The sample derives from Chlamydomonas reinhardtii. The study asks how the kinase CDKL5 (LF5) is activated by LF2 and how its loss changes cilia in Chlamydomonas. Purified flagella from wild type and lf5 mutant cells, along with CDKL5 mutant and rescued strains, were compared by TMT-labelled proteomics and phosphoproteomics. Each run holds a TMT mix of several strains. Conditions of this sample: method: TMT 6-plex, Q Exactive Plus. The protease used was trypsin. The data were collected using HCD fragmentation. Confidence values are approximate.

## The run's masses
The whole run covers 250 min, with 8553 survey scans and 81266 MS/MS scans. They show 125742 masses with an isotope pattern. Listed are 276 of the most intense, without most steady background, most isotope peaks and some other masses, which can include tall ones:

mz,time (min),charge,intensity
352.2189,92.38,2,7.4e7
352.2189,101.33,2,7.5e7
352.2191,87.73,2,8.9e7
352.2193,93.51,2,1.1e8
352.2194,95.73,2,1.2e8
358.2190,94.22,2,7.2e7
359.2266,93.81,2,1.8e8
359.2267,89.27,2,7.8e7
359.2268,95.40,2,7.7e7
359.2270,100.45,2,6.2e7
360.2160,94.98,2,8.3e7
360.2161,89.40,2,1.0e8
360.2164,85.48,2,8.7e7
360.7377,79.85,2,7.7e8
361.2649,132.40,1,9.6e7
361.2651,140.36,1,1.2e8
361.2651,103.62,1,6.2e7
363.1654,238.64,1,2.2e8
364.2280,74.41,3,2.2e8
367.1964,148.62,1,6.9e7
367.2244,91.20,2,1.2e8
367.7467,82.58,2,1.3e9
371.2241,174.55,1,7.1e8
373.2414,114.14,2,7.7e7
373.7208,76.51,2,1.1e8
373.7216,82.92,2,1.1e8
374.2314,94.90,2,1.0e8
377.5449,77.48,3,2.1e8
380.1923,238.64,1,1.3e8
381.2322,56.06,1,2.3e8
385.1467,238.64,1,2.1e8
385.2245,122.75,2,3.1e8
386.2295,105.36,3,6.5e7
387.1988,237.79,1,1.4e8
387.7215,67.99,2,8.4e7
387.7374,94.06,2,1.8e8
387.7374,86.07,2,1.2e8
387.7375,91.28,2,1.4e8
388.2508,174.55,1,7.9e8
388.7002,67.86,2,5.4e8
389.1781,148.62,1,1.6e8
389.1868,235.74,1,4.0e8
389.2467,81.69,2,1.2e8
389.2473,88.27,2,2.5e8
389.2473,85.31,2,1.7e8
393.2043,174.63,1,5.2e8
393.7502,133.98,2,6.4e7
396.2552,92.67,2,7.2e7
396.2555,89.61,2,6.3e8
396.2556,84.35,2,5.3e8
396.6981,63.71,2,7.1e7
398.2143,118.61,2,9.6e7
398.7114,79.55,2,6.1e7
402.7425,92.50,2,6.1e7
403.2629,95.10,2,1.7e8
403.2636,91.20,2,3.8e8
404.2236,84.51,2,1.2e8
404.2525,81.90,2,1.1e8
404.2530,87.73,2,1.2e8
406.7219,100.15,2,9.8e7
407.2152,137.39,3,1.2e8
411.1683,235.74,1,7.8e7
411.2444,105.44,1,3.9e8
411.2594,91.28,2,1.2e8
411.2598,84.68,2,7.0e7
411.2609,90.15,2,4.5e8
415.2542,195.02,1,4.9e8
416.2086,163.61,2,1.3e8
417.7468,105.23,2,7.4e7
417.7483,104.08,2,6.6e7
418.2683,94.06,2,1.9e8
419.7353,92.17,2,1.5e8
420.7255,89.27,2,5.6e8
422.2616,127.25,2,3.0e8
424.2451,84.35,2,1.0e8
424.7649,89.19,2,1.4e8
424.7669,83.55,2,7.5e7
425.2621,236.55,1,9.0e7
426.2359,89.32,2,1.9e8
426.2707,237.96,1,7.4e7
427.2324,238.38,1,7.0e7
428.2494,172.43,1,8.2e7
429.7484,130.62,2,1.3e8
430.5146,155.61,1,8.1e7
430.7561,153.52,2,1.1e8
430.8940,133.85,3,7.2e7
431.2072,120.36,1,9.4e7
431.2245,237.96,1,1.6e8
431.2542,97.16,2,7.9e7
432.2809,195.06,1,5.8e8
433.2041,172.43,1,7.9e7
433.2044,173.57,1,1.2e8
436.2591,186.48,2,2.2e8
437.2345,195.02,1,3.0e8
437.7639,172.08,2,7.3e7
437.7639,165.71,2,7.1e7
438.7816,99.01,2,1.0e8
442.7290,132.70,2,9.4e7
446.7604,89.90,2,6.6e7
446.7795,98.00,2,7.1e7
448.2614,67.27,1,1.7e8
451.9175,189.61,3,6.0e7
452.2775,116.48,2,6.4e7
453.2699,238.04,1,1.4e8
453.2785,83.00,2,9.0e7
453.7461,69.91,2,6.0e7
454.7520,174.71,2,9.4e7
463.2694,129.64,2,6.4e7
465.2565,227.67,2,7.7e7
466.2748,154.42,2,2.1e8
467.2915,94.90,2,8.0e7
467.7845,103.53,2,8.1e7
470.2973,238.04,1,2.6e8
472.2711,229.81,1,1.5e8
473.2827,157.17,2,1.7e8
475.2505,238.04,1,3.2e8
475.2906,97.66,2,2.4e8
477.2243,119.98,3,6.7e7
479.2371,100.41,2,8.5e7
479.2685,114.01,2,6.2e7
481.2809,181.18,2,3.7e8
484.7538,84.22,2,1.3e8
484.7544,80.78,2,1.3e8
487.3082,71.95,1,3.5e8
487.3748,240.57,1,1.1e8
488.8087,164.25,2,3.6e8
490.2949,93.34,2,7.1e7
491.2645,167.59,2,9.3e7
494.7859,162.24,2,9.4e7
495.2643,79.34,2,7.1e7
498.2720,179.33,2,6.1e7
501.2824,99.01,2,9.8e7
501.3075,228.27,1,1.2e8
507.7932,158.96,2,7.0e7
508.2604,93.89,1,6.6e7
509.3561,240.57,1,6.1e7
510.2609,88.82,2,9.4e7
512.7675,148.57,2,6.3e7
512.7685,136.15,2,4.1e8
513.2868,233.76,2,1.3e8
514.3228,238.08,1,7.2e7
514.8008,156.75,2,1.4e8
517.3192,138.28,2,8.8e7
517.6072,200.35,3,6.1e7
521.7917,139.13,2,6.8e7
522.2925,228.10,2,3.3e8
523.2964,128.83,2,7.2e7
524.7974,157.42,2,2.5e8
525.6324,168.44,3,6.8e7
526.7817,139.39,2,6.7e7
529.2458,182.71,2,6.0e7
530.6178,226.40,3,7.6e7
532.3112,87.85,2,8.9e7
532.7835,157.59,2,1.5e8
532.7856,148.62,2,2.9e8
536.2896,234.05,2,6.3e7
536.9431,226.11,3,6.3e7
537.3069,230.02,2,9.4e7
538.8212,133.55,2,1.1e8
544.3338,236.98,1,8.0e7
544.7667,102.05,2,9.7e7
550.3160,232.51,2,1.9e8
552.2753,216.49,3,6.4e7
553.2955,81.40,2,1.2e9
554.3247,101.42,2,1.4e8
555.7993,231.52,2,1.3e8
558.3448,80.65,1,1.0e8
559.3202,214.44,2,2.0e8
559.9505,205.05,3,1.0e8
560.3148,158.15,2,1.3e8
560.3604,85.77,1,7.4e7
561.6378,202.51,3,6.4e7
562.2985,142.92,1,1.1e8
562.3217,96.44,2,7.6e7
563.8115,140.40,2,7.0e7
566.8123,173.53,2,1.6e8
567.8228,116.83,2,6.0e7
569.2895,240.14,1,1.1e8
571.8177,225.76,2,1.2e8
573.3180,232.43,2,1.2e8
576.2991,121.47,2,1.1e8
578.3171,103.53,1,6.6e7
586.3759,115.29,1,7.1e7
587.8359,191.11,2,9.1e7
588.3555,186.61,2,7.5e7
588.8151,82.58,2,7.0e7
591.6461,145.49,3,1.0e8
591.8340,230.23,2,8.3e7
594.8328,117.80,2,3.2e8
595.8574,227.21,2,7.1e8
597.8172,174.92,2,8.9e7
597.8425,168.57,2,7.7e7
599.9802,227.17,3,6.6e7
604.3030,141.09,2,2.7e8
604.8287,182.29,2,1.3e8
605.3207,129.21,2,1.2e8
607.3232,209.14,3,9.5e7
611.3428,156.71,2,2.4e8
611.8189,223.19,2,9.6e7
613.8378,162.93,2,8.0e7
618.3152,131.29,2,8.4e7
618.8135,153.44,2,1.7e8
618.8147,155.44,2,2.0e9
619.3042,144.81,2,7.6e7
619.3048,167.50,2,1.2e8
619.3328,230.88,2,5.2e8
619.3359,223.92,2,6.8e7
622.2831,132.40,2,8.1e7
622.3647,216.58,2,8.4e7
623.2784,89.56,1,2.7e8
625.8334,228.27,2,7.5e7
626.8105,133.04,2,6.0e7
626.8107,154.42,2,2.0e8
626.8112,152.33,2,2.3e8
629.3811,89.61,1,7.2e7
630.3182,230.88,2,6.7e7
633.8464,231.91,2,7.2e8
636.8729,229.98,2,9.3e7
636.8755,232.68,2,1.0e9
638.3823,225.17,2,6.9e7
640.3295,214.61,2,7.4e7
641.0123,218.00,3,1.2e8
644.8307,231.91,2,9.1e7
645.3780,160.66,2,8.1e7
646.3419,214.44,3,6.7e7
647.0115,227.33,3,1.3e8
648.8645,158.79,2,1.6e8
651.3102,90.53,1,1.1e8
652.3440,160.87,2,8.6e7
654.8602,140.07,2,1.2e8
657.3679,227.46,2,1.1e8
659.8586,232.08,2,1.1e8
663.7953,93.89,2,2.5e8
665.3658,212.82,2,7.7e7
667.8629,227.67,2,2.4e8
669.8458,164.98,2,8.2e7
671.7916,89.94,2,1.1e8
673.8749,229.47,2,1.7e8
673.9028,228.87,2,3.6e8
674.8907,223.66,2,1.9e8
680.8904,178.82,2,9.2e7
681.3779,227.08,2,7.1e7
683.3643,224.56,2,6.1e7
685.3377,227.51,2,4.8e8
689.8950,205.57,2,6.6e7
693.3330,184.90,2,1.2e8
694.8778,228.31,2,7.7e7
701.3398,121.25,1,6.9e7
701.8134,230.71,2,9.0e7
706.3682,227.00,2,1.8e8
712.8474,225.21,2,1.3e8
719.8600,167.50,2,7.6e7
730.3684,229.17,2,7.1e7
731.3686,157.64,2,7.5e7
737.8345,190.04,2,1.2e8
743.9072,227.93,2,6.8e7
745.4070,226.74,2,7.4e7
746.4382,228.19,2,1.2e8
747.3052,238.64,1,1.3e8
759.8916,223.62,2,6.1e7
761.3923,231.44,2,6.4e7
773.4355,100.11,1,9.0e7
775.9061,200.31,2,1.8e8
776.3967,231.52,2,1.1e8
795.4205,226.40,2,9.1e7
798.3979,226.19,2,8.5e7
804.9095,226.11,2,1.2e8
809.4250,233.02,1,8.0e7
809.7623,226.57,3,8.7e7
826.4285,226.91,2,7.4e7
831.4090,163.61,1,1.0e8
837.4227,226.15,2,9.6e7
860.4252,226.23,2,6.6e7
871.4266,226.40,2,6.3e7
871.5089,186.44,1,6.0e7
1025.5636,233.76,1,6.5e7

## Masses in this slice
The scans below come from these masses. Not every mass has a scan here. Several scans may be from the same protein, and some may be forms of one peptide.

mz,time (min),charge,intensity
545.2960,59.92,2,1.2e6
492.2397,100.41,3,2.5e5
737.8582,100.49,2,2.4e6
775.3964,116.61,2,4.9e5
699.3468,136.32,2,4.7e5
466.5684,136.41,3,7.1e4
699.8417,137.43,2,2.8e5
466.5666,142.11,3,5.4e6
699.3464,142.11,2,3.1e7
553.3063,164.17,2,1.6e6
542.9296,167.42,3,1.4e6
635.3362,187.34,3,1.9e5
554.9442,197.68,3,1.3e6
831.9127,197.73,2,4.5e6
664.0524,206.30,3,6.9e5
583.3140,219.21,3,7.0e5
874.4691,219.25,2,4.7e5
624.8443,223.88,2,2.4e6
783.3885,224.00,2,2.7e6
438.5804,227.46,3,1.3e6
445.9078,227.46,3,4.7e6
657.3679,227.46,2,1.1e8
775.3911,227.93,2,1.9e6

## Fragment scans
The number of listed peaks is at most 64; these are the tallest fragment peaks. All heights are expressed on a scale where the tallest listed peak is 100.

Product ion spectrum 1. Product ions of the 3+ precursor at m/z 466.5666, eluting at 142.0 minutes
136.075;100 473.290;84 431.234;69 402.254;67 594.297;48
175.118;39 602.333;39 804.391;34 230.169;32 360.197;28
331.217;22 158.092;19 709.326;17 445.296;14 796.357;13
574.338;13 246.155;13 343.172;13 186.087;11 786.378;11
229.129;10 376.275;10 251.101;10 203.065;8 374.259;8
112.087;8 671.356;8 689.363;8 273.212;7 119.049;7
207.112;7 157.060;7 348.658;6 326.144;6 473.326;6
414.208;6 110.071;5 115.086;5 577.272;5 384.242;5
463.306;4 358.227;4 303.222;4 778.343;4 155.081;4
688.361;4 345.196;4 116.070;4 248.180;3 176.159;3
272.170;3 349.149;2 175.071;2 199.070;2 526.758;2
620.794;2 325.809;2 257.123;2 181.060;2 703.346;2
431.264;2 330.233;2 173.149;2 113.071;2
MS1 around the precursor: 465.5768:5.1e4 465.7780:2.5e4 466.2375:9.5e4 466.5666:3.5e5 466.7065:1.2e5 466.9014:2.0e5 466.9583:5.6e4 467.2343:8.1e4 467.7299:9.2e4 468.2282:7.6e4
Leading candidate: (+229.16)-TAAESDYANAR, 0.99
Source protein: Cilia- and flagella-associated protein 100 (FAP100, A8I4E9)
Assigned peaks: y_1 = 175.12, y_2 = 246.16, y_3 = 360.20, y_4 = 431.23, y_5 = 594.30, y_6 = 709.33, y_7 = 796.36, b_1 = 331.22, b_2 = 402.25, b_3 = 473.29, b_4 = 602.33, b_5 = 689.36, b_6 = 804.39, y_1-NH3 = 158.09, y_2-NH3 = 229.13, y_3-NH3 = 343.17, y_4-NH3 = 414.21, y_5-NH3 = 577.27, y_7-H2O = 778.34, b_2-H2O = 384.24, b_5-H2O = 671.36, b_6-H2O = 786.38, a_1 = 303.22, a_2 = 374.26, a_3 = 445.30, a_4 = 574.34, int(SD-CO) = 175.07, int(AN) = 186.09, int(SD) = 203.07, int(ANA) = 257.12, int(YAN) = 349.15, imm(R-NH3) = 112.09, imm(Y) = 136.08, whole tag = 230.17

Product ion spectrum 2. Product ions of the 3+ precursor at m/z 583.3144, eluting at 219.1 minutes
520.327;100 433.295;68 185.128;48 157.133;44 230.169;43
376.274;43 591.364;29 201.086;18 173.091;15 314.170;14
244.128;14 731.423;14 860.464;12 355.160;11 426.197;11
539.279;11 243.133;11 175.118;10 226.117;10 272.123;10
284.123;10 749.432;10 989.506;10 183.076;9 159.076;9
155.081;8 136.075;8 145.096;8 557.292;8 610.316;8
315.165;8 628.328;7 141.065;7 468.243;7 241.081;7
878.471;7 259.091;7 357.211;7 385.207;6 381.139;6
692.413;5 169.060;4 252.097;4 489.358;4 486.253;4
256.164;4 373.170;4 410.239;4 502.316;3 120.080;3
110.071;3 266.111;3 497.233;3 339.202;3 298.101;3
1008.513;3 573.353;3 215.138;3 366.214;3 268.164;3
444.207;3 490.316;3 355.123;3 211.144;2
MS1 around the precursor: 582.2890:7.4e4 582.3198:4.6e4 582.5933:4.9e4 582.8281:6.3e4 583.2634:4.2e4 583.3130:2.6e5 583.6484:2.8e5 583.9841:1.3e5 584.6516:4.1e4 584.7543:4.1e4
Leading candidate: LAEATAALEEGTASGK(+229.16), 0.99
Source protein: Cilia- and flagella-associated protein 44 (CFAP44, A8J1V4)
Assigned peaks: y_1 = 376.27, y_2 = 433.30, y_3 = 520.33, y_4 = 591.36, y_5 = 692.41, y_6 = 749.43, y_7 = 878.47, b_2 = 185.13, b_3 = 314.17, b_4 = 385.21, b_5 = 486.25, b_6 = 557.29, b_7 = 628.33, y_3-H2O = 502.32, y_4-H2O = 573.35, y_6-H2O = 731.42, y_6-H2O^2+ = 366.21, y_7-H2O = 860.46, y_8-H2O = 989.51, b_5-H2O = 468.24, b_6-H2O = 539.28, b_7-H2O = 610.32, a_2 = 157.13, a_4 = 357.21, int(GT-H2O) = 141.07, int(AT-CO) = 145.10, int(AT-H2O) = 155.08, int(GT) = 159.08, int(AT) = 173.09, int(AE-H2O) = 183.08, int(AE) = 201.09, int(LE-CO) = 215.14, int(ATA-H2O) = 226.12, int(EE-H2O) = 241.08, int(LE) = 243.13, int(ATA) = 244.13, int(AAL) = 256.16, int(EE) = 259.09, int(AEA) = 272.12, int(ATAA) = 315.17, int(AEAT) = 373.17, whole tag = 230.17

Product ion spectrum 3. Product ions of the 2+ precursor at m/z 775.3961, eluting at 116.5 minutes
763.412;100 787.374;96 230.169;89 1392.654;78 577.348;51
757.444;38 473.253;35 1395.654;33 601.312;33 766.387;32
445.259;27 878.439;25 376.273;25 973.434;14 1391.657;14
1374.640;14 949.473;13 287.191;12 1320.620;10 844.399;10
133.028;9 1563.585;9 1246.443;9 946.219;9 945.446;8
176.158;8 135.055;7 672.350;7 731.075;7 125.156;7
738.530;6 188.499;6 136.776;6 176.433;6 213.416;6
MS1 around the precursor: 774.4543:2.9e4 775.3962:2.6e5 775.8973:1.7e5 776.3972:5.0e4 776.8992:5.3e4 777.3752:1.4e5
Leading candidate: (+229.16)-GGEQADGEGGSK(+229.16), 0.99
Source protein: Cilia- and flagella-associated protein 44 (CFAP44, A8J1V4)
Assigned peaks: y_1 = 376.27, y_4 = 577.35, y_6 = 763.41, y_7 = 878.44, y_8 = 949.47, b_1 = 287.19, b_3 = 473.25, b_4 = 601.31, b_5 = 672.35, b_6 = 787.37, b_7 = 844.40, b_8 = 973.43, a_3 = 445.26, a_8 = 945.45, precursor-H2O^2+ = 766.39, whole tag = 230.17

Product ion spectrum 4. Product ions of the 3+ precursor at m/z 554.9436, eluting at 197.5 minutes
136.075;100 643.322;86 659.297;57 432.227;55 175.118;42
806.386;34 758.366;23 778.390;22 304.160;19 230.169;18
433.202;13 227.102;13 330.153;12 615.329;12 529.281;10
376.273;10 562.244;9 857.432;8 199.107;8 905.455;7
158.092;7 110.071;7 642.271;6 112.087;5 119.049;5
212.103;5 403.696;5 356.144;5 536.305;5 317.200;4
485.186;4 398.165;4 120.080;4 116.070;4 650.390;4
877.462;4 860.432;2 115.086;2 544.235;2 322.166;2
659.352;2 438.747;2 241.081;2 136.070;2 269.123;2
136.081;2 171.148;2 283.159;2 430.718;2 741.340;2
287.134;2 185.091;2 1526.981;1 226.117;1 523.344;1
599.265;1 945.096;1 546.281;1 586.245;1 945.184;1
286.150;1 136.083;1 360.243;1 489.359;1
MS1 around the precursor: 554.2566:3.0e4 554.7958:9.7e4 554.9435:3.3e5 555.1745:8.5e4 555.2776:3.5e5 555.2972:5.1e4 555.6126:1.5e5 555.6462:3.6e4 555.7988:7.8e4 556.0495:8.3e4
Leading candidate: (+229.16)-SDPNYVVPEEER, 0.99
Source protein: Cilia- and flagella-associated protein 44 (CFAP44, A8J1V4)
Assigned peaks: y_1 = 175.12, y_2 = 304.16, y_3 = 433.20, y_4 = 562.24, y_5 = 659.30, y_5^2+ = 330.15, y_6 = 758.37, y_7 = 857.43, b_1 = 317.20, b_2 = 432.23, b_3 = 529.28, b_4 = 643.32, b_5 = 806.39, b_6 = 905.46, y_1-NH3 = 158.09, y_2-H2O = 286.15, y_2-NH3 = 287.13, y_4-H2O = 544.24, y_5-NH3 = 642.27, y_6-NH3 = 741.34, a_4 = 615.33, a_5 = 778.39, a_6 = 877.46, int(PE-CO) = 199.11, int(PN) = 212.10, int(PE) = 227.10, int(PEE) = 356.14, int(PEEE) = 485.19, imm(R-NH3) = 112.09, imm(Y) = 136.08, whole tag = 230.17

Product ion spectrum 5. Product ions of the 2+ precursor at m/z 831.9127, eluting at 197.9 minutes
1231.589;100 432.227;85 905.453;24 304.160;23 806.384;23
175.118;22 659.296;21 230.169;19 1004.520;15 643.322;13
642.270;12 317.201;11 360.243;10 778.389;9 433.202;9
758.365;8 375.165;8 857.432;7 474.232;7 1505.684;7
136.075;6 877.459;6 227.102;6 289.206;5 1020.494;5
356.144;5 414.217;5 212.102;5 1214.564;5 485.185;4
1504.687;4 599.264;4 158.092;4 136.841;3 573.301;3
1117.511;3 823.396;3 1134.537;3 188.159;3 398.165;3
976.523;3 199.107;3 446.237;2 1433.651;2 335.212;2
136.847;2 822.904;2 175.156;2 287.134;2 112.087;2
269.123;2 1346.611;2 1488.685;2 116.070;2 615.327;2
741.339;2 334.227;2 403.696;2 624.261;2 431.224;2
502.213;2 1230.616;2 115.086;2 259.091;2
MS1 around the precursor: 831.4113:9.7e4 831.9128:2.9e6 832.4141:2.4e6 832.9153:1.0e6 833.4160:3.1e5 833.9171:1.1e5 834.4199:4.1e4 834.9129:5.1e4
The same neutral mass as scan 4, at another charge and at about the same time. Recurring here: that scan's b_5, b_6, y_1, y_2, y_3, y_5, y_6 and y_7.
Leading candidate: (+229.16)-SDPNYVVPEEER, 0.99
Source protein: Cilia- and flagella-associated protein 44 (CFAP44, A8J1V4)
Assigned peaks: y_1 = 175.12, y_2 = 304.16, y_3 = 433.20, y_5 = 659.30, y_6 = 758.37, y_7 = 857.43, y_8 = 1020.49, y_9 = 1134.54, y_10 = 1231.59, y_11 = 1346.61, b_1 = 317.20, b_2 = 432.23, b_4 = 643.32, b_5 = 806.38, b_6 = 905.45, b_7 = 1004.52, b_9 = 1230.62, y_1-NH3 = 158.09, y_2-NH3 = 287.13, y_5-NH3 = 642.27, y_6-NH3 = 741.34, y_9-NH3 = 1117.51, y_10-NH3 = 1214.56, b_2-H2O = 414.22, a_1 = 289.21, a_4 = 615.33, a_5 = 778.39, a_6 = 877.46, a_7 = 976.52, precursor-H2O^2+ = 822.90, precursor-NH3^2+ = 823.40, int(PE-CO) = 199.11, int(PN) = 212.10, int(PE) = 227.10, int(EE) = 259.09, int(PEE) = 356.14, int(PNY) = 375.17, int(PNYV) = 474.23, int(PEEE) = 485.19, int(PNYVV) = 573.30, imm(R-NH3) = 112.09, imm(Y) = 136.08, whole tag = 230.17

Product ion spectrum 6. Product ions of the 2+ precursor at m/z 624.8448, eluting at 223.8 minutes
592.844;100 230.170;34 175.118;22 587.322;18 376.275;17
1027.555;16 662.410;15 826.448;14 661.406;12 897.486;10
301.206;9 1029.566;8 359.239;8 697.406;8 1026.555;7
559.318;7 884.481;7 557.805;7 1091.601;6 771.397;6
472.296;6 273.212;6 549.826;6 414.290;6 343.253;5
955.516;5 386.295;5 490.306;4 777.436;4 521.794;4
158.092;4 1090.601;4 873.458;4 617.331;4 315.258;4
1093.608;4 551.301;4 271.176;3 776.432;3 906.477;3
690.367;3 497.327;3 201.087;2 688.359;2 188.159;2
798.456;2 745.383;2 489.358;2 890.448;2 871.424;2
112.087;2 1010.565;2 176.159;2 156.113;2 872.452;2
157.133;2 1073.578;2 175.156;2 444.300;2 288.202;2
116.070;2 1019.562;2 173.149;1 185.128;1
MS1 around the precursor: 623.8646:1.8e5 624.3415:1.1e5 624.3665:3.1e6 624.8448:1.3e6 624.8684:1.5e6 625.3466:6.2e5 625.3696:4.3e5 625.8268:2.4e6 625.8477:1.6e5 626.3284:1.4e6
Leading candidate: (+229.16)-ALM(+15.99)EAEALR, 0.99
Source protein: Cilia- and flagella-associated protein 44 (CFAP44, A8J1V4)
Assigned peaks: y_1 = 175.12, y_2 = 288.20, y_3 = 359.24, y_5 = 559.32, y_6 = 688.36, b_1 = 301.21, b_2 = 414.29, b_4 = 690.37, b_6 = 890.45, y_1-NH3 = 158.09, y_2-NH3 = 271.18, y_7-CH4SO = 771.40, y_8-CH4SO = 884.48, b_3-CH4SO = 497.33, b_5-CH4SO = 697.41, b_6-CH4SO = 826.45, b_7-CH4SO = 897.49, b_8-CH4SO = 1010.57, a_1 = 273.21, a_2 = 386.30, precursor-CH4SO^2+ = 592.84, imm(R-NH3) = 112.09, whole tag = 230.17

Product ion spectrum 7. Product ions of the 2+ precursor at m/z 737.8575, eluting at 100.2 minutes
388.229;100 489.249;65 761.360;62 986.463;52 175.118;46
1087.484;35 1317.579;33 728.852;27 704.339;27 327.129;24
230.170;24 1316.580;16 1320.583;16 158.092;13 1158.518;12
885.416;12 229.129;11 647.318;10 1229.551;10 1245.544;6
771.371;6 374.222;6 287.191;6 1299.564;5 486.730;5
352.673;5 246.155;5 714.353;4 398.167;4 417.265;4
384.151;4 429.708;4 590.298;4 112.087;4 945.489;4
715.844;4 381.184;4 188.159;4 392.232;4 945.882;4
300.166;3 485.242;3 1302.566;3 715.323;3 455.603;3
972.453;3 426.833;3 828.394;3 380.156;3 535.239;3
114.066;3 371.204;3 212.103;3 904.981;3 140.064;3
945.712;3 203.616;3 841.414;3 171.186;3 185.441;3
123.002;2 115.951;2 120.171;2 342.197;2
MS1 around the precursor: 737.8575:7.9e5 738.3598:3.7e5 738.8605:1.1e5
Leading candidate: (+229.16)-GSDTGGGPGGDAAAR, 0.99
Source protein: Cilia- and flagella-associated protein 44 (CFAP44, A8J1V4)
Assigned peaks: y_1 = 175.12, y_2 = 246.16, y_4 = 388.23, y_8 = 714.35, y_9 = 771.37, y_10 = 828.39, y_11 = 885.42, y_12 = 986.46, b_1 = 287.19, b_2 = 374.22, b_3 = 489.25, b_4 = 590.30, b_5 = 647.32, b_6 = 704.34, b_7 = 761.36, b_10 = 972.45, b_11 = 1087.48, b_12 = 1158.52, b_13 = 1229.55, y_1-NH3 = 158.09, y_2-NH3 = 229.13, y_3-NH3 = 300.17, y_4-NH3 = 371.20, y_5-H2O = 485.24, precursor-H2O^2+ = 728.85, int(GGP) = 212.10, int(PGGD) = 327.13, int(PGGDA) = 398.17, imm(R-NH3) = 112.09, whole tag = 230.17

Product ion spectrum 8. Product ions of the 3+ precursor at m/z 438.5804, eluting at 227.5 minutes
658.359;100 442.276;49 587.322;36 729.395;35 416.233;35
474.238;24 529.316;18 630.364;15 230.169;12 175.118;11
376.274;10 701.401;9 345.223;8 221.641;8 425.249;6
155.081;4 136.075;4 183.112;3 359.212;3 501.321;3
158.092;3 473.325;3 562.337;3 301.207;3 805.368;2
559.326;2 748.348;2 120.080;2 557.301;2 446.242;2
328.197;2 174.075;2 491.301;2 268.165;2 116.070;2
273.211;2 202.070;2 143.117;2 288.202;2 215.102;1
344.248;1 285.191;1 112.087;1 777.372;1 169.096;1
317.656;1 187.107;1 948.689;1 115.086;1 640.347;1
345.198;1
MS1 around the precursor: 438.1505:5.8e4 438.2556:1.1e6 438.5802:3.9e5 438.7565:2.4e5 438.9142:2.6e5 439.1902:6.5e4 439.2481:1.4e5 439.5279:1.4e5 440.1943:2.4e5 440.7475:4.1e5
Leading candidate: (+229.16)-ADLEVDPGLR, 0.99
Source protein: Cilia- and flagella-associated protein 44 (CFAP44, A8J1V4)
Assigned peaks: y_1 = 175.12, y_2 = 288.20, y_3 = 345.22, y_4 = 442.28, y_4^2+ = 221.64, y_5 = 557.30, b_1 = 301.21, b_2 = 416.23, b_3 = 529.32, b_4 = 658.36, y_1-NH3 = 158.09, y_3-NH3 = 328.20, y_4-NH3 = 425.25, b_4-H2O = 640.35, a_1 = 273.21, a_3 = 501.32, a_4 = 630.36, int(PG) = 155.08, int(VD-CO) = 187.11, int(VD) = 215.10, int(PGL) = 268.17, imm(R-NH3) = 112.09, whole tag = 230.17

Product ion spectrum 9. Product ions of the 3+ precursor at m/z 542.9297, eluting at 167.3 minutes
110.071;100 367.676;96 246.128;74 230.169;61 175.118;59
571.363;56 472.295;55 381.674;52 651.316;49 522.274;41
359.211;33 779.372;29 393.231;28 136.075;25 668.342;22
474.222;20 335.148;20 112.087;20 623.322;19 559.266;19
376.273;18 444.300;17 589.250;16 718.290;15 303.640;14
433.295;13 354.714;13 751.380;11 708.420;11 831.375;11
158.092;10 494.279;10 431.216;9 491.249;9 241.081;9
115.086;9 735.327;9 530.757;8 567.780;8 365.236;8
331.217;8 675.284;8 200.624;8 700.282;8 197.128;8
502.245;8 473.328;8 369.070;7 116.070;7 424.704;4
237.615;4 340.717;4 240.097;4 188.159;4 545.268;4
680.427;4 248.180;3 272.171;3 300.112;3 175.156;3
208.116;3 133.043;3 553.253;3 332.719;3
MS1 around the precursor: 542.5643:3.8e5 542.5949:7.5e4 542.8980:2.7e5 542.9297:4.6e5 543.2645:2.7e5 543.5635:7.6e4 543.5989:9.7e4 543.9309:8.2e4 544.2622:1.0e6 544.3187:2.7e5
Leading candidate: (+229.16)-YEEQLEDC(+57.02)RR, 0.99
Source protein: Cilia- and flagella-associated protein 100 (FAP100, A8I4E9)
Assigned peaks: y_1 = 175.12, y_2 = 331.22, y_3 = 491.25, y_3^2+ = 246.13, y_4^2+ = 303.64, y_6^2+ = 424.70, y_8^2+ = 553.25, b_1 = 393.23, b_2 = 522.27, b_3 = 651.32, b_4 = 779.37, y_1-NH3 = 158.09, y_3-NH3 = 474.22, y_3-NH3^2+ = 237.62, y_4-NH3 = 589.25, y_5-NH3 = 718.29, y_6-NH3 = 831.38, a_1 = 365.24, a_2 = 494.28, a_3 = 623.32, a_4 = 751.38, imm(R-NH3) = 112.09, imm(C(cam)) = 133.04, imm(Y) = 136.08, whole tag = 230.17

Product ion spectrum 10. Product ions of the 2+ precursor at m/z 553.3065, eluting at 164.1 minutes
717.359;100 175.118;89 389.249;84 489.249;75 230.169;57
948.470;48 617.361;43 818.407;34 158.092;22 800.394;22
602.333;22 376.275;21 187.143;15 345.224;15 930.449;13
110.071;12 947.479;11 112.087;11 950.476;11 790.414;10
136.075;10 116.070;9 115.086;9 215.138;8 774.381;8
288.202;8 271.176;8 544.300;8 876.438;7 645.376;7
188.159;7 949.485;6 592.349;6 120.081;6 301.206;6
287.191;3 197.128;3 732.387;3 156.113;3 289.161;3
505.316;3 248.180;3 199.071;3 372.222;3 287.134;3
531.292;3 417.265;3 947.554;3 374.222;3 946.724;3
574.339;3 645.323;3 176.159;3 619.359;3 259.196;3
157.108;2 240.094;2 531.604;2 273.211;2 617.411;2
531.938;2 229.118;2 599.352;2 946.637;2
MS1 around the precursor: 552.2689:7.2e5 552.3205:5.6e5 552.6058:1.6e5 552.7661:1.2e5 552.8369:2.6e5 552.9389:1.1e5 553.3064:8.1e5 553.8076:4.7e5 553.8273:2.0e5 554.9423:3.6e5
Leading candidate: (+229.16)-GSDIDTIR, 0.99
Source protein: Pyruvate kinase (CHLRE_12g533550v5, A8IVR6)
Assigned peaks: y_1 = 175.12, y_2 = 288.20, y_3 = 389.25, y_5 = 617.36, y_6 = 732.39, b_1 = 287.19, b_2 = 374.22, b_3 = 489.25, b_4 = 602.33, b_5 = 717.36, b_6 = 818.41, y_1-H2O = 157.11, y_1-NH3 = 158.09, y_2-NH3 = 271.18, y_3-NH3 = 372.22, y_5-H2O = 599.35, b_6-H2O = 800.39, a_1 = 259.20, a_4 = 574.34, a_6 = 790.41, precursor-H2O^2+ = 544.30, int(TI-CO) = 187.14, int(TI-H2O) = 197.13, int(TI) = 215.14, int(DI) = 229.12, imm(R-NH3) = 112.09, whole tag = 230.17

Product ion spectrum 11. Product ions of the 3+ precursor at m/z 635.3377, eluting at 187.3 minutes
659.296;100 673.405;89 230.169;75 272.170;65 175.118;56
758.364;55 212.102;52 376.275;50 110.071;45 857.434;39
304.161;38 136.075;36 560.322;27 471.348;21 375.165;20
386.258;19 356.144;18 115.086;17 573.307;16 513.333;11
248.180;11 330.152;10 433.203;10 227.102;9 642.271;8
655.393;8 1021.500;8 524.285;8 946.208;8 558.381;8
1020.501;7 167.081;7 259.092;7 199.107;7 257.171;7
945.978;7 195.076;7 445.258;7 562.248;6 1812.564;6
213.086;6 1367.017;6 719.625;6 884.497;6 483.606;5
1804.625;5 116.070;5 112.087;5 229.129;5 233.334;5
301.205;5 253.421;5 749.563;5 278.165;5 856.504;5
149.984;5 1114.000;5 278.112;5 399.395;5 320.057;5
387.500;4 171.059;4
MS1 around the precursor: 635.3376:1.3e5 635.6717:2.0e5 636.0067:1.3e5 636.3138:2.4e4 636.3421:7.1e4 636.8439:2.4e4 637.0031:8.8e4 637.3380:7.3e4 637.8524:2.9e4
Relative to scan 5, this peptide measures about 241.18 Da heavier. Shared peaks include scan 5's y_1, y_2, y_3, y_5, y_6, y_7 and y_8. Shifted by that mass: scan 5's b_1 to 558.38 (b_3 here), b_2 to 673.41 (b_4 here), b_4 to 884.50 (b_6 here).
Leading candidate: LK(+229.16)SDPNYVVPEEER, 0.99
Source protein: Cilia- and flagella-associated protein 44 (CFAP44, A8J1V4)
Assigned peaks: y_1 = 175.12, y_2 = 304.16, y_3 = 433.20, y_4 = 562.25, y_5 = 659.30, y_5^2+ = 330.15, y_6 = 758.36, y_7 = 857.43, y_8 = 1020.50, b_2 = 471.35, b_3 = 558.38, b_4 = 673.41, b_6 = 884.50, b_7^2+ = 524.29, y_5-NH3 = 642.27, b_4-H2O = 655.39, a_6 = 856.50, int(PE-CO) = 199.11, int(PN) = 212.10, int(DP) = 213.09, int(PE) = 227.10, int(EE) = 259.09, int(NY) = 278.11, int(PEE) = 356.14, int(PNY) = 375.17, int(K(+229.16)SD) = 560.32, imm(R-NH3) = 112.09, imm(Y) = 136.08, whole tag = 230.17, y_8 iso1 = 1021.50

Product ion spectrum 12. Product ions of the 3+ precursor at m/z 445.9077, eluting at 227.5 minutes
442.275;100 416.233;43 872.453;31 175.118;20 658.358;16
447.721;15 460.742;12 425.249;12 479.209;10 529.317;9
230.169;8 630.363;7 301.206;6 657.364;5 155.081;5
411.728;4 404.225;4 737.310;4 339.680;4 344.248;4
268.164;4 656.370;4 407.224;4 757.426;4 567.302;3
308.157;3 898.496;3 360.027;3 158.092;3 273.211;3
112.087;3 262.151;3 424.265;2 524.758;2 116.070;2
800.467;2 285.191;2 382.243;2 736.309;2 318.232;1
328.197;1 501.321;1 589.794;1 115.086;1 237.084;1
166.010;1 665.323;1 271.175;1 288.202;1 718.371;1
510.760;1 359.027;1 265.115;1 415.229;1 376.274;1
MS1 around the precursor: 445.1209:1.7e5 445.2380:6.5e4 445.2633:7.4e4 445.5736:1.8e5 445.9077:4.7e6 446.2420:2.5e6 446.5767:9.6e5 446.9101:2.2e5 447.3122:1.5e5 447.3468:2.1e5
Leading candidate: no reliable match

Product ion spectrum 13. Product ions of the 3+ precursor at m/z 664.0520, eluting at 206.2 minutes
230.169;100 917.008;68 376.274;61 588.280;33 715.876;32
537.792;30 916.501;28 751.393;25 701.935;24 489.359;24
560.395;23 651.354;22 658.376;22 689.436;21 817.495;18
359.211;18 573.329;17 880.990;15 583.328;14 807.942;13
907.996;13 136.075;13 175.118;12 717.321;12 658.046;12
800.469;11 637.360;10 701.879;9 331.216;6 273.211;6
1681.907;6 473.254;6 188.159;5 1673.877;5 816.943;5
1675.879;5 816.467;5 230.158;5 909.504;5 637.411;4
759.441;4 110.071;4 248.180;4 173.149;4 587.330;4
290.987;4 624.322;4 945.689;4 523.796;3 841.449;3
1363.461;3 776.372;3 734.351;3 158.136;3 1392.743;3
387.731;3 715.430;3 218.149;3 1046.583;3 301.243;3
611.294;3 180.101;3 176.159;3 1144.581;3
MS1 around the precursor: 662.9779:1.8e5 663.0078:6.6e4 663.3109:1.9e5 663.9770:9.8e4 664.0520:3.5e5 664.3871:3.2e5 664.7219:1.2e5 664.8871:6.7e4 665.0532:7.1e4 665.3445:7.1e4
Leading candidate: (+229.16)-ENDEK(+229.16)VQEAIK(+229.16), 0.99
Source protein: Cilia- and flagella-associated protein 100 (FAP100, A8I4E9)
Assigned peaks: y_1 = 376.27, y_2 = 489.36, y_3 = 560.40, y_4 = 689.44, y_5 = 817.50, y_7^2+ = 637.41, y_8^2+ = 701.94, y_9^2+ = 759.44, y_10^2+ = 816.47, b_1 = 359.21, b_2 = 473.25, b_3 = 588.28, b_4 = 717.32, b_5^2+ = 537.79, b_6^2+ = 587.33, b_7^2+ = 651.35, b_8^2+ = 715.88, b_9^2+ = 751.39, b_10^2+ = 807.94, y_5-NH3 = 800.47, a_1 = 331.22, precursor-H2O^3+ = 658.05, precursor-NH3^3+ = 658.38, whole tag = 230.17

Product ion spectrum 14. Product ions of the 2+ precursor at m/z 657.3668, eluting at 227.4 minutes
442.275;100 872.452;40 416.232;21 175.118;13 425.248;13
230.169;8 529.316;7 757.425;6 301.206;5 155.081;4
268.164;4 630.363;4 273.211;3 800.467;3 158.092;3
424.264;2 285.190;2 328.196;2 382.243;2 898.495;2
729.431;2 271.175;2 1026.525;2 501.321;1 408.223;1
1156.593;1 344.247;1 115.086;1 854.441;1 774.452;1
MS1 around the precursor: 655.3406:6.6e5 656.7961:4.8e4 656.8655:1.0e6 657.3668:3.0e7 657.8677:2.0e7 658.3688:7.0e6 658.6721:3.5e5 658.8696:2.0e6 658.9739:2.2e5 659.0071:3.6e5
Same neutral mass as scan 8, in a different charge state and at about the same time. Shared peaks include scan 8's b_1, b_2, b_3, y_1 and y_4.
Leading candidate: (+229.16)-ADLEVDPGLR, 0.99
Source protein: Cilia- and flagella-associated protein 44 (CFAP44, A8J1V4)
Assigned peaks: y_1 = 175.12, y_4 = 442.28, y_8 = 898.50, b_1 = 301.21, b_2 = 416.23, b_3 = 529.32, b_5 = 757.43, b_6 = 872.45, b_8 = 1026.53, y_1-NH3 = 158.09, y_2-NH3 = 271.18, y_3-NH3 = 328.20, y_4-H2O = 424.26, y_4-NH3 = 425.25, b_6-H2O = 854.44, a_1 = 273.21, a_3 = 501.32, a_5 = 729.43, int(PG) = 155.08, int(PGL) = 268.16, whole tag = 230.17

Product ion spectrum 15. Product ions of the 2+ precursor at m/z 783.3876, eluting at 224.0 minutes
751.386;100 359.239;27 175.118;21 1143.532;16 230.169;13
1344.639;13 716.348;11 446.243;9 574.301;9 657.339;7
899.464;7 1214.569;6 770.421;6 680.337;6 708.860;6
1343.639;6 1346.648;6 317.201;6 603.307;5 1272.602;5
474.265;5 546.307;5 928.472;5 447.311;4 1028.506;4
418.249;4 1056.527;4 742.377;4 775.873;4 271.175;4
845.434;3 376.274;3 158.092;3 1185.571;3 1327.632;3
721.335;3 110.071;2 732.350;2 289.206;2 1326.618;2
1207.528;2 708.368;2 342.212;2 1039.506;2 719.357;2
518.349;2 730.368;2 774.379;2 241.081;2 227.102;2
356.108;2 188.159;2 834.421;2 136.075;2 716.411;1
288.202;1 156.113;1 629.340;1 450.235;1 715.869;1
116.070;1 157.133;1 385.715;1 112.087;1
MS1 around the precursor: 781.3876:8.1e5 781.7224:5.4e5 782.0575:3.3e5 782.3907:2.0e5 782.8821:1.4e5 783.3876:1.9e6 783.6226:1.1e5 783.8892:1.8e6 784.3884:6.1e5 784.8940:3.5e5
Leading candidate: (+229.16)-SEQM(+15.99)LEEDALR, 0.99
Source protein: Cilia- and flagella-associated protein 100 (FAP100, A8I4E9)
Assigned peaks: y_1 = 175.12, y_2 = 288.20, y_3 = 359.24, y_4 = 474.27, y_5 = 603.31, y_6 = 732.35, y_7 = 845.43, b_1 = 317.20, b_2 = 446.24, b_3 = 574.30, b_4 = 721.34, b_5 = 834.42, b_8 = 1207.53, y_1-NH3 = 158.09, y_2-NH3 = 271.18, y_3-NH3 = 342.21, y_8-CH4SO = 928.47, y_9-CH4SO = 1056.53, y_10-CH4SO = 1185.57, b_4-CH4SO = 657.34, b_5-CH4SO = 770.42, b_6-CH4SO = 899.46, b_7-CH4SO = 1028.51, b_8-CH4SO = 1143.53, b_9-CH4SO = 1214.57, a_1 = 289.21, a_2 = 418.25, a_3 = 546.31, precursor-CH4SO^2+ = 751.39, precursor-H2O^2+ = 774.38, imm(R-NH3) = 112.09, whole tag = 230.17

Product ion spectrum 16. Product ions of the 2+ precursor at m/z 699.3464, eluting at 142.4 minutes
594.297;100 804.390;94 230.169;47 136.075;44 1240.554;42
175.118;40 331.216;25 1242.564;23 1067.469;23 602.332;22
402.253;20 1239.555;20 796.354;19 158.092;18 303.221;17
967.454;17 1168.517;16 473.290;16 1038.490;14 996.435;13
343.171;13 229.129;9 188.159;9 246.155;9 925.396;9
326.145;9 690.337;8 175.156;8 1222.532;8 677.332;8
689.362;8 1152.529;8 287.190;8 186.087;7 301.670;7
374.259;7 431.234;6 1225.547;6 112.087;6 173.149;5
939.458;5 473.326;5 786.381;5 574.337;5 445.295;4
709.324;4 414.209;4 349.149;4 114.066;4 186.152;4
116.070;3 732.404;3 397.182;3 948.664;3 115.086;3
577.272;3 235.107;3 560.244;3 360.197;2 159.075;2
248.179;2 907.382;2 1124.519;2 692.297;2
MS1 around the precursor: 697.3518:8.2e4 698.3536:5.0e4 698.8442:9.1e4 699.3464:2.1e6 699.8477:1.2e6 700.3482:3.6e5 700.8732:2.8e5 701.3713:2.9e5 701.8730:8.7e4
Same neutral mass as scan 1, at another charge and at about the same time. Shared peaks include scan 1's b_6, y_1, y_2, y_3, y_4, y_5, y_6 and y_7.
Leading candidate: (+229.16)-TAAESDYANAR, 0.99
Source protein: Cilia- and flagella-associated protein 100 (FAP100, A8I4E9)
Assigned peaks: y_1 = 175.12, y_2 = 246.16, y_3 = 360.20, y_4 = 431.23, y_5 = 594.30, y_6 = 709.32, y_7 = 796.35, y_8 = 925.40, y_9 = 996.44, y_10 = 1067.47, b_1 = 331.22, b_2 = 402.25, b_3 = 473.29, b_4 = 602.33, b_5 = 689.36, b_6 = 804.39, b_7 = 967.45, b_8 = 1038.49, b_9 = 1152.53, y_1-NH3 = 158.09, y_2-NH3 = 229.13, y_3-NH3 = 343.17, y_4-NH3 = 414.21, y_5-NH3 = 577.27, y_6-NH3 = 692.30, y_8-H2O = 907.38, b_6-H2O = 786.38, a_1 = 303.22, a_2 = 374.26, a_3 = 445.30, a_4 = 574.34, a_7 = 939.46, precursor-H2O^2+ = 690.34, int(AN) = 186.09, int(YA) = 235.11, int(YAN) = 349.15, imm(R-NH3) = 112.09, imm(Y) = 136.08, whole tag = 230.17

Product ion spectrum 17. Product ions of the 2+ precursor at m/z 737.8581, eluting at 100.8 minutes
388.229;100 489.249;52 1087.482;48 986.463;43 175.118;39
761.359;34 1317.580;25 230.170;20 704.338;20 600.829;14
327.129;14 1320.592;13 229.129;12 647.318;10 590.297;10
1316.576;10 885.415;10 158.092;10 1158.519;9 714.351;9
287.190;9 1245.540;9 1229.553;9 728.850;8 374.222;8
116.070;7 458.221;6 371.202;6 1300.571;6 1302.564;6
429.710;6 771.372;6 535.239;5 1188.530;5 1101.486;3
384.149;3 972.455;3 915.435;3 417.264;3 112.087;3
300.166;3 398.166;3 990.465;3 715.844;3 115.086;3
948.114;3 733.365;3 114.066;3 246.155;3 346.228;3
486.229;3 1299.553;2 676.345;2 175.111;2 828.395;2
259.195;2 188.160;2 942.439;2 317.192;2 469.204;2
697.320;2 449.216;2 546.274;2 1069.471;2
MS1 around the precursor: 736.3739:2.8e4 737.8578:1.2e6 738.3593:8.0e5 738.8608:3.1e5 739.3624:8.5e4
Same precursor as scan 7. Shared peaks include scan 7's y_1, y_2, y_4, y_8, y_9, y_10, y_11 and y_12.
Leading candidate: (+229.16)-GSDTGGGPGGDAAAR, 0.99
Source protein: Cilia- and flagella-associated protein 44 (CFAP44, A8J1V4)
Assigned peaks: y_1 = 175.12, y_2 = 246.16, y_3 = 317.19, y_4 = 388.23, y_8 = 714.35, y_9 = 771.37, y_10 = 828.40, y_11 = 885.42, y_12 = 986.46, y_13 = 1101.49, y_14 = 1188.53, b_1 = 287.19, b_2 = 374.22, b_3 = 489.25, b_4 = 590.30, b_5 = 647.32, b_6 = 704.34, b_7 = 761.36, b_9 = 915.44, b_10 = 972.46, b_11 = 1087.48, b_12 = 1158.52, b_13 = 1229.55, y_1-NH3 = 158.09, y_2-NH3 = 229.13, y_3-NH3 = 300.17, y_4-NH3 = 371.20, y_5-NH3 = 486.23, y_8-NH3 = 697.32, b_11-H2O = 1069.47, a_1 = 259.20, a_2 = 346.23, a_6 = 676.35, a_7 = 733.37, precursor-H2O^2+ = 728.85, int(PGGD) = 327.13, int(PGGDA) = 398.17, int(PGGDAA) = 469.20, imm(R-NH3) = 112.09, whole tag = 230.17

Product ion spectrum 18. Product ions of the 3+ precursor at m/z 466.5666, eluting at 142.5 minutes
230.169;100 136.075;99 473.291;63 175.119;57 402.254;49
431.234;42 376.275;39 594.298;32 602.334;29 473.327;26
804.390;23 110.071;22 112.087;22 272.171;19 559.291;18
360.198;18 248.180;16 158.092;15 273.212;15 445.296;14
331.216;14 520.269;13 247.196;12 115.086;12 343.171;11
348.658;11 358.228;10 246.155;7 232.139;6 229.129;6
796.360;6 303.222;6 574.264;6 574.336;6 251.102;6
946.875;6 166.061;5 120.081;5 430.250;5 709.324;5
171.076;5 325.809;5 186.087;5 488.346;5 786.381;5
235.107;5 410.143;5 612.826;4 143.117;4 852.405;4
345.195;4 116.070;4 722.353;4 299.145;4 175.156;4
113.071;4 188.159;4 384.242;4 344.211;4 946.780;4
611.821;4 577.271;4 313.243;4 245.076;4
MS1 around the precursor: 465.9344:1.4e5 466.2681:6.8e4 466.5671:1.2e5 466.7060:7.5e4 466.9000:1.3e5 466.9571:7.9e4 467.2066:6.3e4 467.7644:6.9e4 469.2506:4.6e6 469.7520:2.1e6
The same precursor as scan 1. The peaks in common include scan 1's b_6, y_1, y_2, y_3, y_4, y_5, y_6 and y_7.
Leading candidate: (+229.16)-TAAESDYANAR, 0.99
Source protein: Cilia- and flagella-associated protein 100 (FAP100, A8I4E9)
Assigned peaks: y_1 = 175.12, y_2 = 246.16, y_3 = 360.20, y_4 = 431.23, y_5 = 594.30, y_6 = 709.32, y_7 = 796.36, b_1 = 331.22, b_2 = 402.25, b_3 = 473.29, b_4 = 602.33, b_6 = 804.39, y_1-NH3 = 158.09, y_2-NH3 = 229.13, y_3-NH3 = 343.17, y_5-NH3 = 577.27, b_2-H2O = 384.24, b_6-H2O = 786.38, a_1 = 303.22, a_3 = 445.30, a_4 = 574.34, int(AN) = 186.09, int(YA) = 235.11, imm(R-NH3) = 112.09, imm(Y) = 136.08, whole tag = 230.17

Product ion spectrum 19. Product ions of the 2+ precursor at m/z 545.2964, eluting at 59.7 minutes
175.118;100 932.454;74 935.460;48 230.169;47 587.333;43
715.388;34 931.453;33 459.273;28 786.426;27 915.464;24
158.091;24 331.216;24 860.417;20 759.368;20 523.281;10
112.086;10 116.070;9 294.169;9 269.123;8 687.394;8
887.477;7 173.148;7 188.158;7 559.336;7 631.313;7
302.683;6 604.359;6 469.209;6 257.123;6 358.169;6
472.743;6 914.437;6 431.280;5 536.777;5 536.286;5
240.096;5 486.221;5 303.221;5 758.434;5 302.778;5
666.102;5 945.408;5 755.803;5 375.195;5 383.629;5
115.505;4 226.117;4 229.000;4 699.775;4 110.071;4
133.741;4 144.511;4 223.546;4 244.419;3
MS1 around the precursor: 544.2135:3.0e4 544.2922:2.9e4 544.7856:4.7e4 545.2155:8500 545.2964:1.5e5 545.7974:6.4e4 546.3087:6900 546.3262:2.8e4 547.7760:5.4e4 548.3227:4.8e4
Leading candidate: (+229.16)-TQQQAER, 0.95
Source protein: Cilia- and flagella-associated protein 100 (FAP100, A8I4E9)
Assigned peaks: y_1 = 175.12, y_3 = 375.20, y_5 = 631.31, y_6 = 759.37, b_1 = 331.22, b_2 = 459.27, b_3 = 587.33, b_4 = 715.39, b_5 = 786.43, b_6 = 915.46, y_1-NH3 = 158.09, y_3-NH3 = 358.17, a_1 = 303.22, a_2 = 431.28, a_3 = 559.34, a_4 = 687.39, a_5 = 758.43, a_6 = 887.48, precursor-H2O^2+ = 536.29, precursor-NH3^2+ = 536.78, int(QQ) = 257.12, imm(R-NH3) = 112.09, whole tag = 230.17

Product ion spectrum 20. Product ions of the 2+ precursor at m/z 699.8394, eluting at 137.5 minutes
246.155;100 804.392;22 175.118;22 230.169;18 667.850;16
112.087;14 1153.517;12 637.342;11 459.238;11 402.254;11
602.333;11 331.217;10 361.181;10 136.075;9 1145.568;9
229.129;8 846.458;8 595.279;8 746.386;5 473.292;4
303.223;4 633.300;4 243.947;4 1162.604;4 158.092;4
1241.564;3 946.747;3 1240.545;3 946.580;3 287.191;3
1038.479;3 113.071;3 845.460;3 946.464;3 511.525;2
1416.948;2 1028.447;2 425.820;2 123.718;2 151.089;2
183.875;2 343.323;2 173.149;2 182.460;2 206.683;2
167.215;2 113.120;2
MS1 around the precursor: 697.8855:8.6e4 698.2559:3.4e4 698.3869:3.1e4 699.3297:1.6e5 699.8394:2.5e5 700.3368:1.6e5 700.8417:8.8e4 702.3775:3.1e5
Relative to scan 16, this peptide measures about 0.99 Da heavier. Recurring here: scan 16's b_1, b_2, b_3, b_4, b_6, y_1 and y_2. Moved by the same mass: scan 16's b_9 to 1153.52, y_3 to 361.18, y_5 to 595.28.
Leading candidate: (+229.16)-TAAESDYAN(+0.98)AR, 0.99
Source protein: Cilia- and flagella-associated protein 100 (FAP100, A8I4E9)
Assigned peaks: y_1 = 175.12, y_2 = 246.16, y_3 = 361.18, y_5 = 595.28, b_1 = 331.22, b_2 = 402.25, b_3 = 473.29, b_4 = 602.33, b_6 = 804.39, b_9 = 1153.52, y_1-NH3 = 158.09, y_2-NH3 = 229.13, a_1 = 303.22, imm(R-NH3) = 112.09, imm(Y) = 136.08, whole tag = 230.17

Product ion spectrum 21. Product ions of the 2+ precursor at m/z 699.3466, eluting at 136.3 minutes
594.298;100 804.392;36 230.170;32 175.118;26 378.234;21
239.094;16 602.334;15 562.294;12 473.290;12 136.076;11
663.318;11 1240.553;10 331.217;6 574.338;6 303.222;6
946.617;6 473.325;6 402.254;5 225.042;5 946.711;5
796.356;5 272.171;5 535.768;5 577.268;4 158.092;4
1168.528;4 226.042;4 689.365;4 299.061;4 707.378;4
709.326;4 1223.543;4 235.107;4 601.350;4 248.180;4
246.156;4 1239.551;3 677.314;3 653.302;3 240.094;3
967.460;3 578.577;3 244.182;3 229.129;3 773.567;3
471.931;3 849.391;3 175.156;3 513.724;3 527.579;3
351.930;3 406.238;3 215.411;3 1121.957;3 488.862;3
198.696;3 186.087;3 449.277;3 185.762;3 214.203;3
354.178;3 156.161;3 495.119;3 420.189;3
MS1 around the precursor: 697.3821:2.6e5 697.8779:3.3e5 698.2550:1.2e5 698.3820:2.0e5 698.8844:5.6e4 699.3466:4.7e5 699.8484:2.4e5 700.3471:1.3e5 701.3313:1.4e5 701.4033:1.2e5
The same precursor as scan 16, but 6 min earlier. The peaks in common include that scan's b_5, b_6, b_7, y_1, y_2, y_5, y_6 and y_7.
Leading candidate: (+229.16)-TAAESDYANAR, 0.99
Source protein: Cilia- and flagella-associated protein 100 (FAP100, A8I4E9)
Assigned peaks: y_1 = 175.12, y_2 = 246.16, y_5 = 594.30, y_6 = 709.33, y_7 = 796.36, b_1 = 331.22, b_2 = 402.25, b_3 = 473.29, b_4 = 602.33, b_5 = 689.37, b_6 = 804.39, b_7 = 967.46, y_1-NH3 = 158.09, y_2-NH3 = 229.13, y_5-NH3 = 577.27, a_1 = 303.22, a_4 = 574.34, int(AN) = 186.09, int(YA) = 235.11, int(YANA) = 420.19, imm(Y) = 136.08, whole tag = 230.17

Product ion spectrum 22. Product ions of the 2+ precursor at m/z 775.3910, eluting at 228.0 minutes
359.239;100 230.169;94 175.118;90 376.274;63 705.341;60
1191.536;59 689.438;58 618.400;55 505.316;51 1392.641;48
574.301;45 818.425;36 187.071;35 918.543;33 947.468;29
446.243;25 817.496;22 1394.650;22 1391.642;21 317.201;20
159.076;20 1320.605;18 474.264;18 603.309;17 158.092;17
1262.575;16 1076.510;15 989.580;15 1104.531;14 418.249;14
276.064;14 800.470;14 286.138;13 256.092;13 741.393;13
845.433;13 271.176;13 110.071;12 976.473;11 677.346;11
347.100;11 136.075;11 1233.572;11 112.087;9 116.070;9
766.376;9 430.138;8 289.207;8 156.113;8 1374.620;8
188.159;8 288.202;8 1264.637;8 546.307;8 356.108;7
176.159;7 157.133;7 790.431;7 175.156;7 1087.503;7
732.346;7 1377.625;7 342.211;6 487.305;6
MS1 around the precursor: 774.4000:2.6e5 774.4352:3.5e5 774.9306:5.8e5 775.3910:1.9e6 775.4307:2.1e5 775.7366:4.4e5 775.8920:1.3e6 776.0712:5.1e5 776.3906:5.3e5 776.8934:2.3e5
Against scan 15, the neutral mass is about 15.99 Da lighter. The peaks in common include that scan's b_3, y_1, y_2, y_3, y_4, y_5, y_6 and y_7. Moved by the same mass: that scan's b_4 to 705.34, b_5 to 818.43, b_8 to 1191.54.
Leading candidate: (+229.16)-SEQMLEEDALR, 0.99
Source protein: Cilia- and flagella-associated protein 100 (FAP100, A8I4E9)
Assigned peaks: y_1 = 175.12, y_2 = 288.20, y_3 = 359.24, y_4 = 474.26, y_5 = 603.31, y_6 = 732.35, y_7 = 845.43, y_8 = 976.47, y_9 = 1104.53, y_10 = 1233.57, b_1 = 317.20, b_2 = 446.24, b_3 = 574.30, b_4 = 705.34, b_5 = 818.43, b_6 = 947.47, b_7 = 1076.51, b_8 = 1191.54, b_9 = 1262.58, y_1-NH3 = 158.09, y_2-NH3 = 271.18, y_3-NH3 = 342.21, y_9-NH3 = 1087.50, a_1 = 289.21, a_2 = 418.25, a_3 = 546.31, a_4 = 677.35, a_5 = 790.43, precursor-H2O^2+ = 766.38, int(DA-CO) = 159.08, int(DA) = 187.07, imm(R-NH3) = 112.09, whole tag = 230.17

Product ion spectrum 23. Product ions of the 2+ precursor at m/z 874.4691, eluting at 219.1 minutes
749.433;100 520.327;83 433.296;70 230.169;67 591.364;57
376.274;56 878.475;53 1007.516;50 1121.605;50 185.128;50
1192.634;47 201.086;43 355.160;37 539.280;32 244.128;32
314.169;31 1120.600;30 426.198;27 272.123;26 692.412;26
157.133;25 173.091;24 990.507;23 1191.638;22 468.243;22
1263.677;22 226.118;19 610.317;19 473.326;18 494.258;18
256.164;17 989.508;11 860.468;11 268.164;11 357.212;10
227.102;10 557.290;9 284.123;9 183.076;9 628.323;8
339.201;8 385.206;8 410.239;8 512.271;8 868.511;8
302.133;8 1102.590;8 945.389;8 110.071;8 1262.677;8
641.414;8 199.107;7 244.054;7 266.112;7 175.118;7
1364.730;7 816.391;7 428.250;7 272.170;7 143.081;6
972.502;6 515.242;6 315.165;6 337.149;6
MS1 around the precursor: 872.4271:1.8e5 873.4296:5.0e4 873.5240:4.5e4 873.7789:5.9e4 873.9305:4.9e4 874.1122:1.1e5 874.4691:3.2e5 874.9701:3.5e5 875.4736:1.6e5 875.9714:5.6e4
The same neutral mass as scan 2, in a different charge state and at about the same time. Shared peaks include scan 2's b_7, y_1, y_2, y_3, y_4, y_5, y_6 and y_7.
Leading candidate: LAEATAALEEGTASGK(+229.16), 0.99
Source protein: Cilia- and flagella-associated protein 44 (CFAP44, A8J1V4)
Assigned peaks: y_1 = 376.27, y_2 = 433.30, y_3 = 520.33, y_4 = 591.36, y_5 = 692.41, y_6 = 749.43, y_7 = 878.48, y_8 = 1007.52, y_9 = 1120.60, y_10 = 1191.64, y_11 = 1262.68, b_2 = 185.13, b_3 = 314.17, b_4 = 385.21, b_6 = 557.29, b_7 = 628.32, y_7-H2O = 860.47, y_8-H2O = 989.51, y_9-H2O = 1102.59, b_5-H2O = 468.24, b_6-H2O = 539.28, b_7-H2O = 610.32, a_2 = 157.13, a_4 = 357.21, int(AA) = 143.08, int(AT) = 173.09, int(AE-H2O) = 183.08, int(AE) = 201.09, int(ATA-H2O) = 226.12, int(ATA) = 244.13, int(AAL) = 256.16, int(AEA) = 272.12, int(EAT-H2O) = 284.12, int(EAT) = 302.13, int(ATAA) = 315.17, whole tag = 230.17

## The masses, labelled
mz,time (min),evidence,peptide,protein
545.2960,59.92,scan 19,(+229.16)-TQQQAER,FAP100
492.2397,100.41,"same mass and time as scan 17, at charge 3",(+229.16)-GSDTGGGPGGDAAAR,CFAP44
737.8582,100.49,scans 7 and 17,(+229.16)-GSDTGGGPGGDAAAR,CFAP44
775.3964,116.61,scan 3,(+229.16)-GGEQADGEGGSK(+229.16),CFAP44
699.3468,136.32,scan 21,(+229.16)-TAAESDYANAR,FAP100
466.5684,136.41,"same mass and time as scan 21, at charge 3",(+229.16)-TAAESDYANAR,FAP100
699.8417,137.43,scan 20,(+229.16)-TAAESDYAN(+0.98)AR,FAP100
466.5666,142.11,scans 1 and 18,(+229.16)-TAAESDYANAR,FAP100
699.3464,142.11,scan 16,(+229.16)-TAAESDYANAR,FAP100
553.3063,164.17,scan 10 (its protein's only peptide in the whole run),(+229.16)-GSDIDTIR,Pyruvate kinase (A8IVR6) (rests on one peptide)
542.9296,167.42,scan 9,(+229.16)-YEEQLEDC(+57.02)RR,FAP100
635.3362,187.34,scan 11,LK(+229.16)SDPNYVVPEEER,CFAP44
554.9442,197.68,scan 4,(+229.16)-SDPNYVVPEEER,CFAP44
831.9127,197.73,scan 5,(+229.16)-SDPNYVVPEEER,CFAP44
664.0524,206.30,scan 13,(+229.16)-ENDEK(+229.16)VQEAIK(+229.16),FAP100
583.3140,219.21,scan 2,LAEATAALEEGTASGK(+229.16),CFAP44
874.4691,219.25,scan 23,LAEATAALEEGTASGK(+229.16),CFAP44
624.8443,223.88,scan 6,(+229.16)-ALM(+15.99)EAEALR,CFAP44
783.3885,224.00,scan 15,(+229.16)-SEQM(+15.99)LEEDALR,FAP100
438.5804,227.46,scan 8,(+229.16)-ADLEVDPGLR,CFAP44
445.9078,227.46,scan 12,unknown,-
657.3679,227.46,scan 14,(+229.16)-ADLEVDPGLR,CFAP44
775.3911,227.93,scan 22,(+229.16)-SEQMLEEDALR,FAP100

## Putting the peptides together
- Scans 1, 9, 13, 15, 16, 18, 19, 20, 21 and 22: 5 peptides of Cilia- and flagella-associated protein 100 (FAP100, A8I4E9). These scans cover residues 156-166, 173-183, 216-225 and 276-293 of its 576 residues.
- Scans 2, 3, 4, 5, 6, 7, 8, 11, 14, 17 and 23: 7 peptides of Cilia- and flagella-associated protein 44 (CFAP44, A8J1V4). These scans cover residues 608-619, 876-894, 991-1005, 1008-1023 and 1074-1087 of its 1764 residues.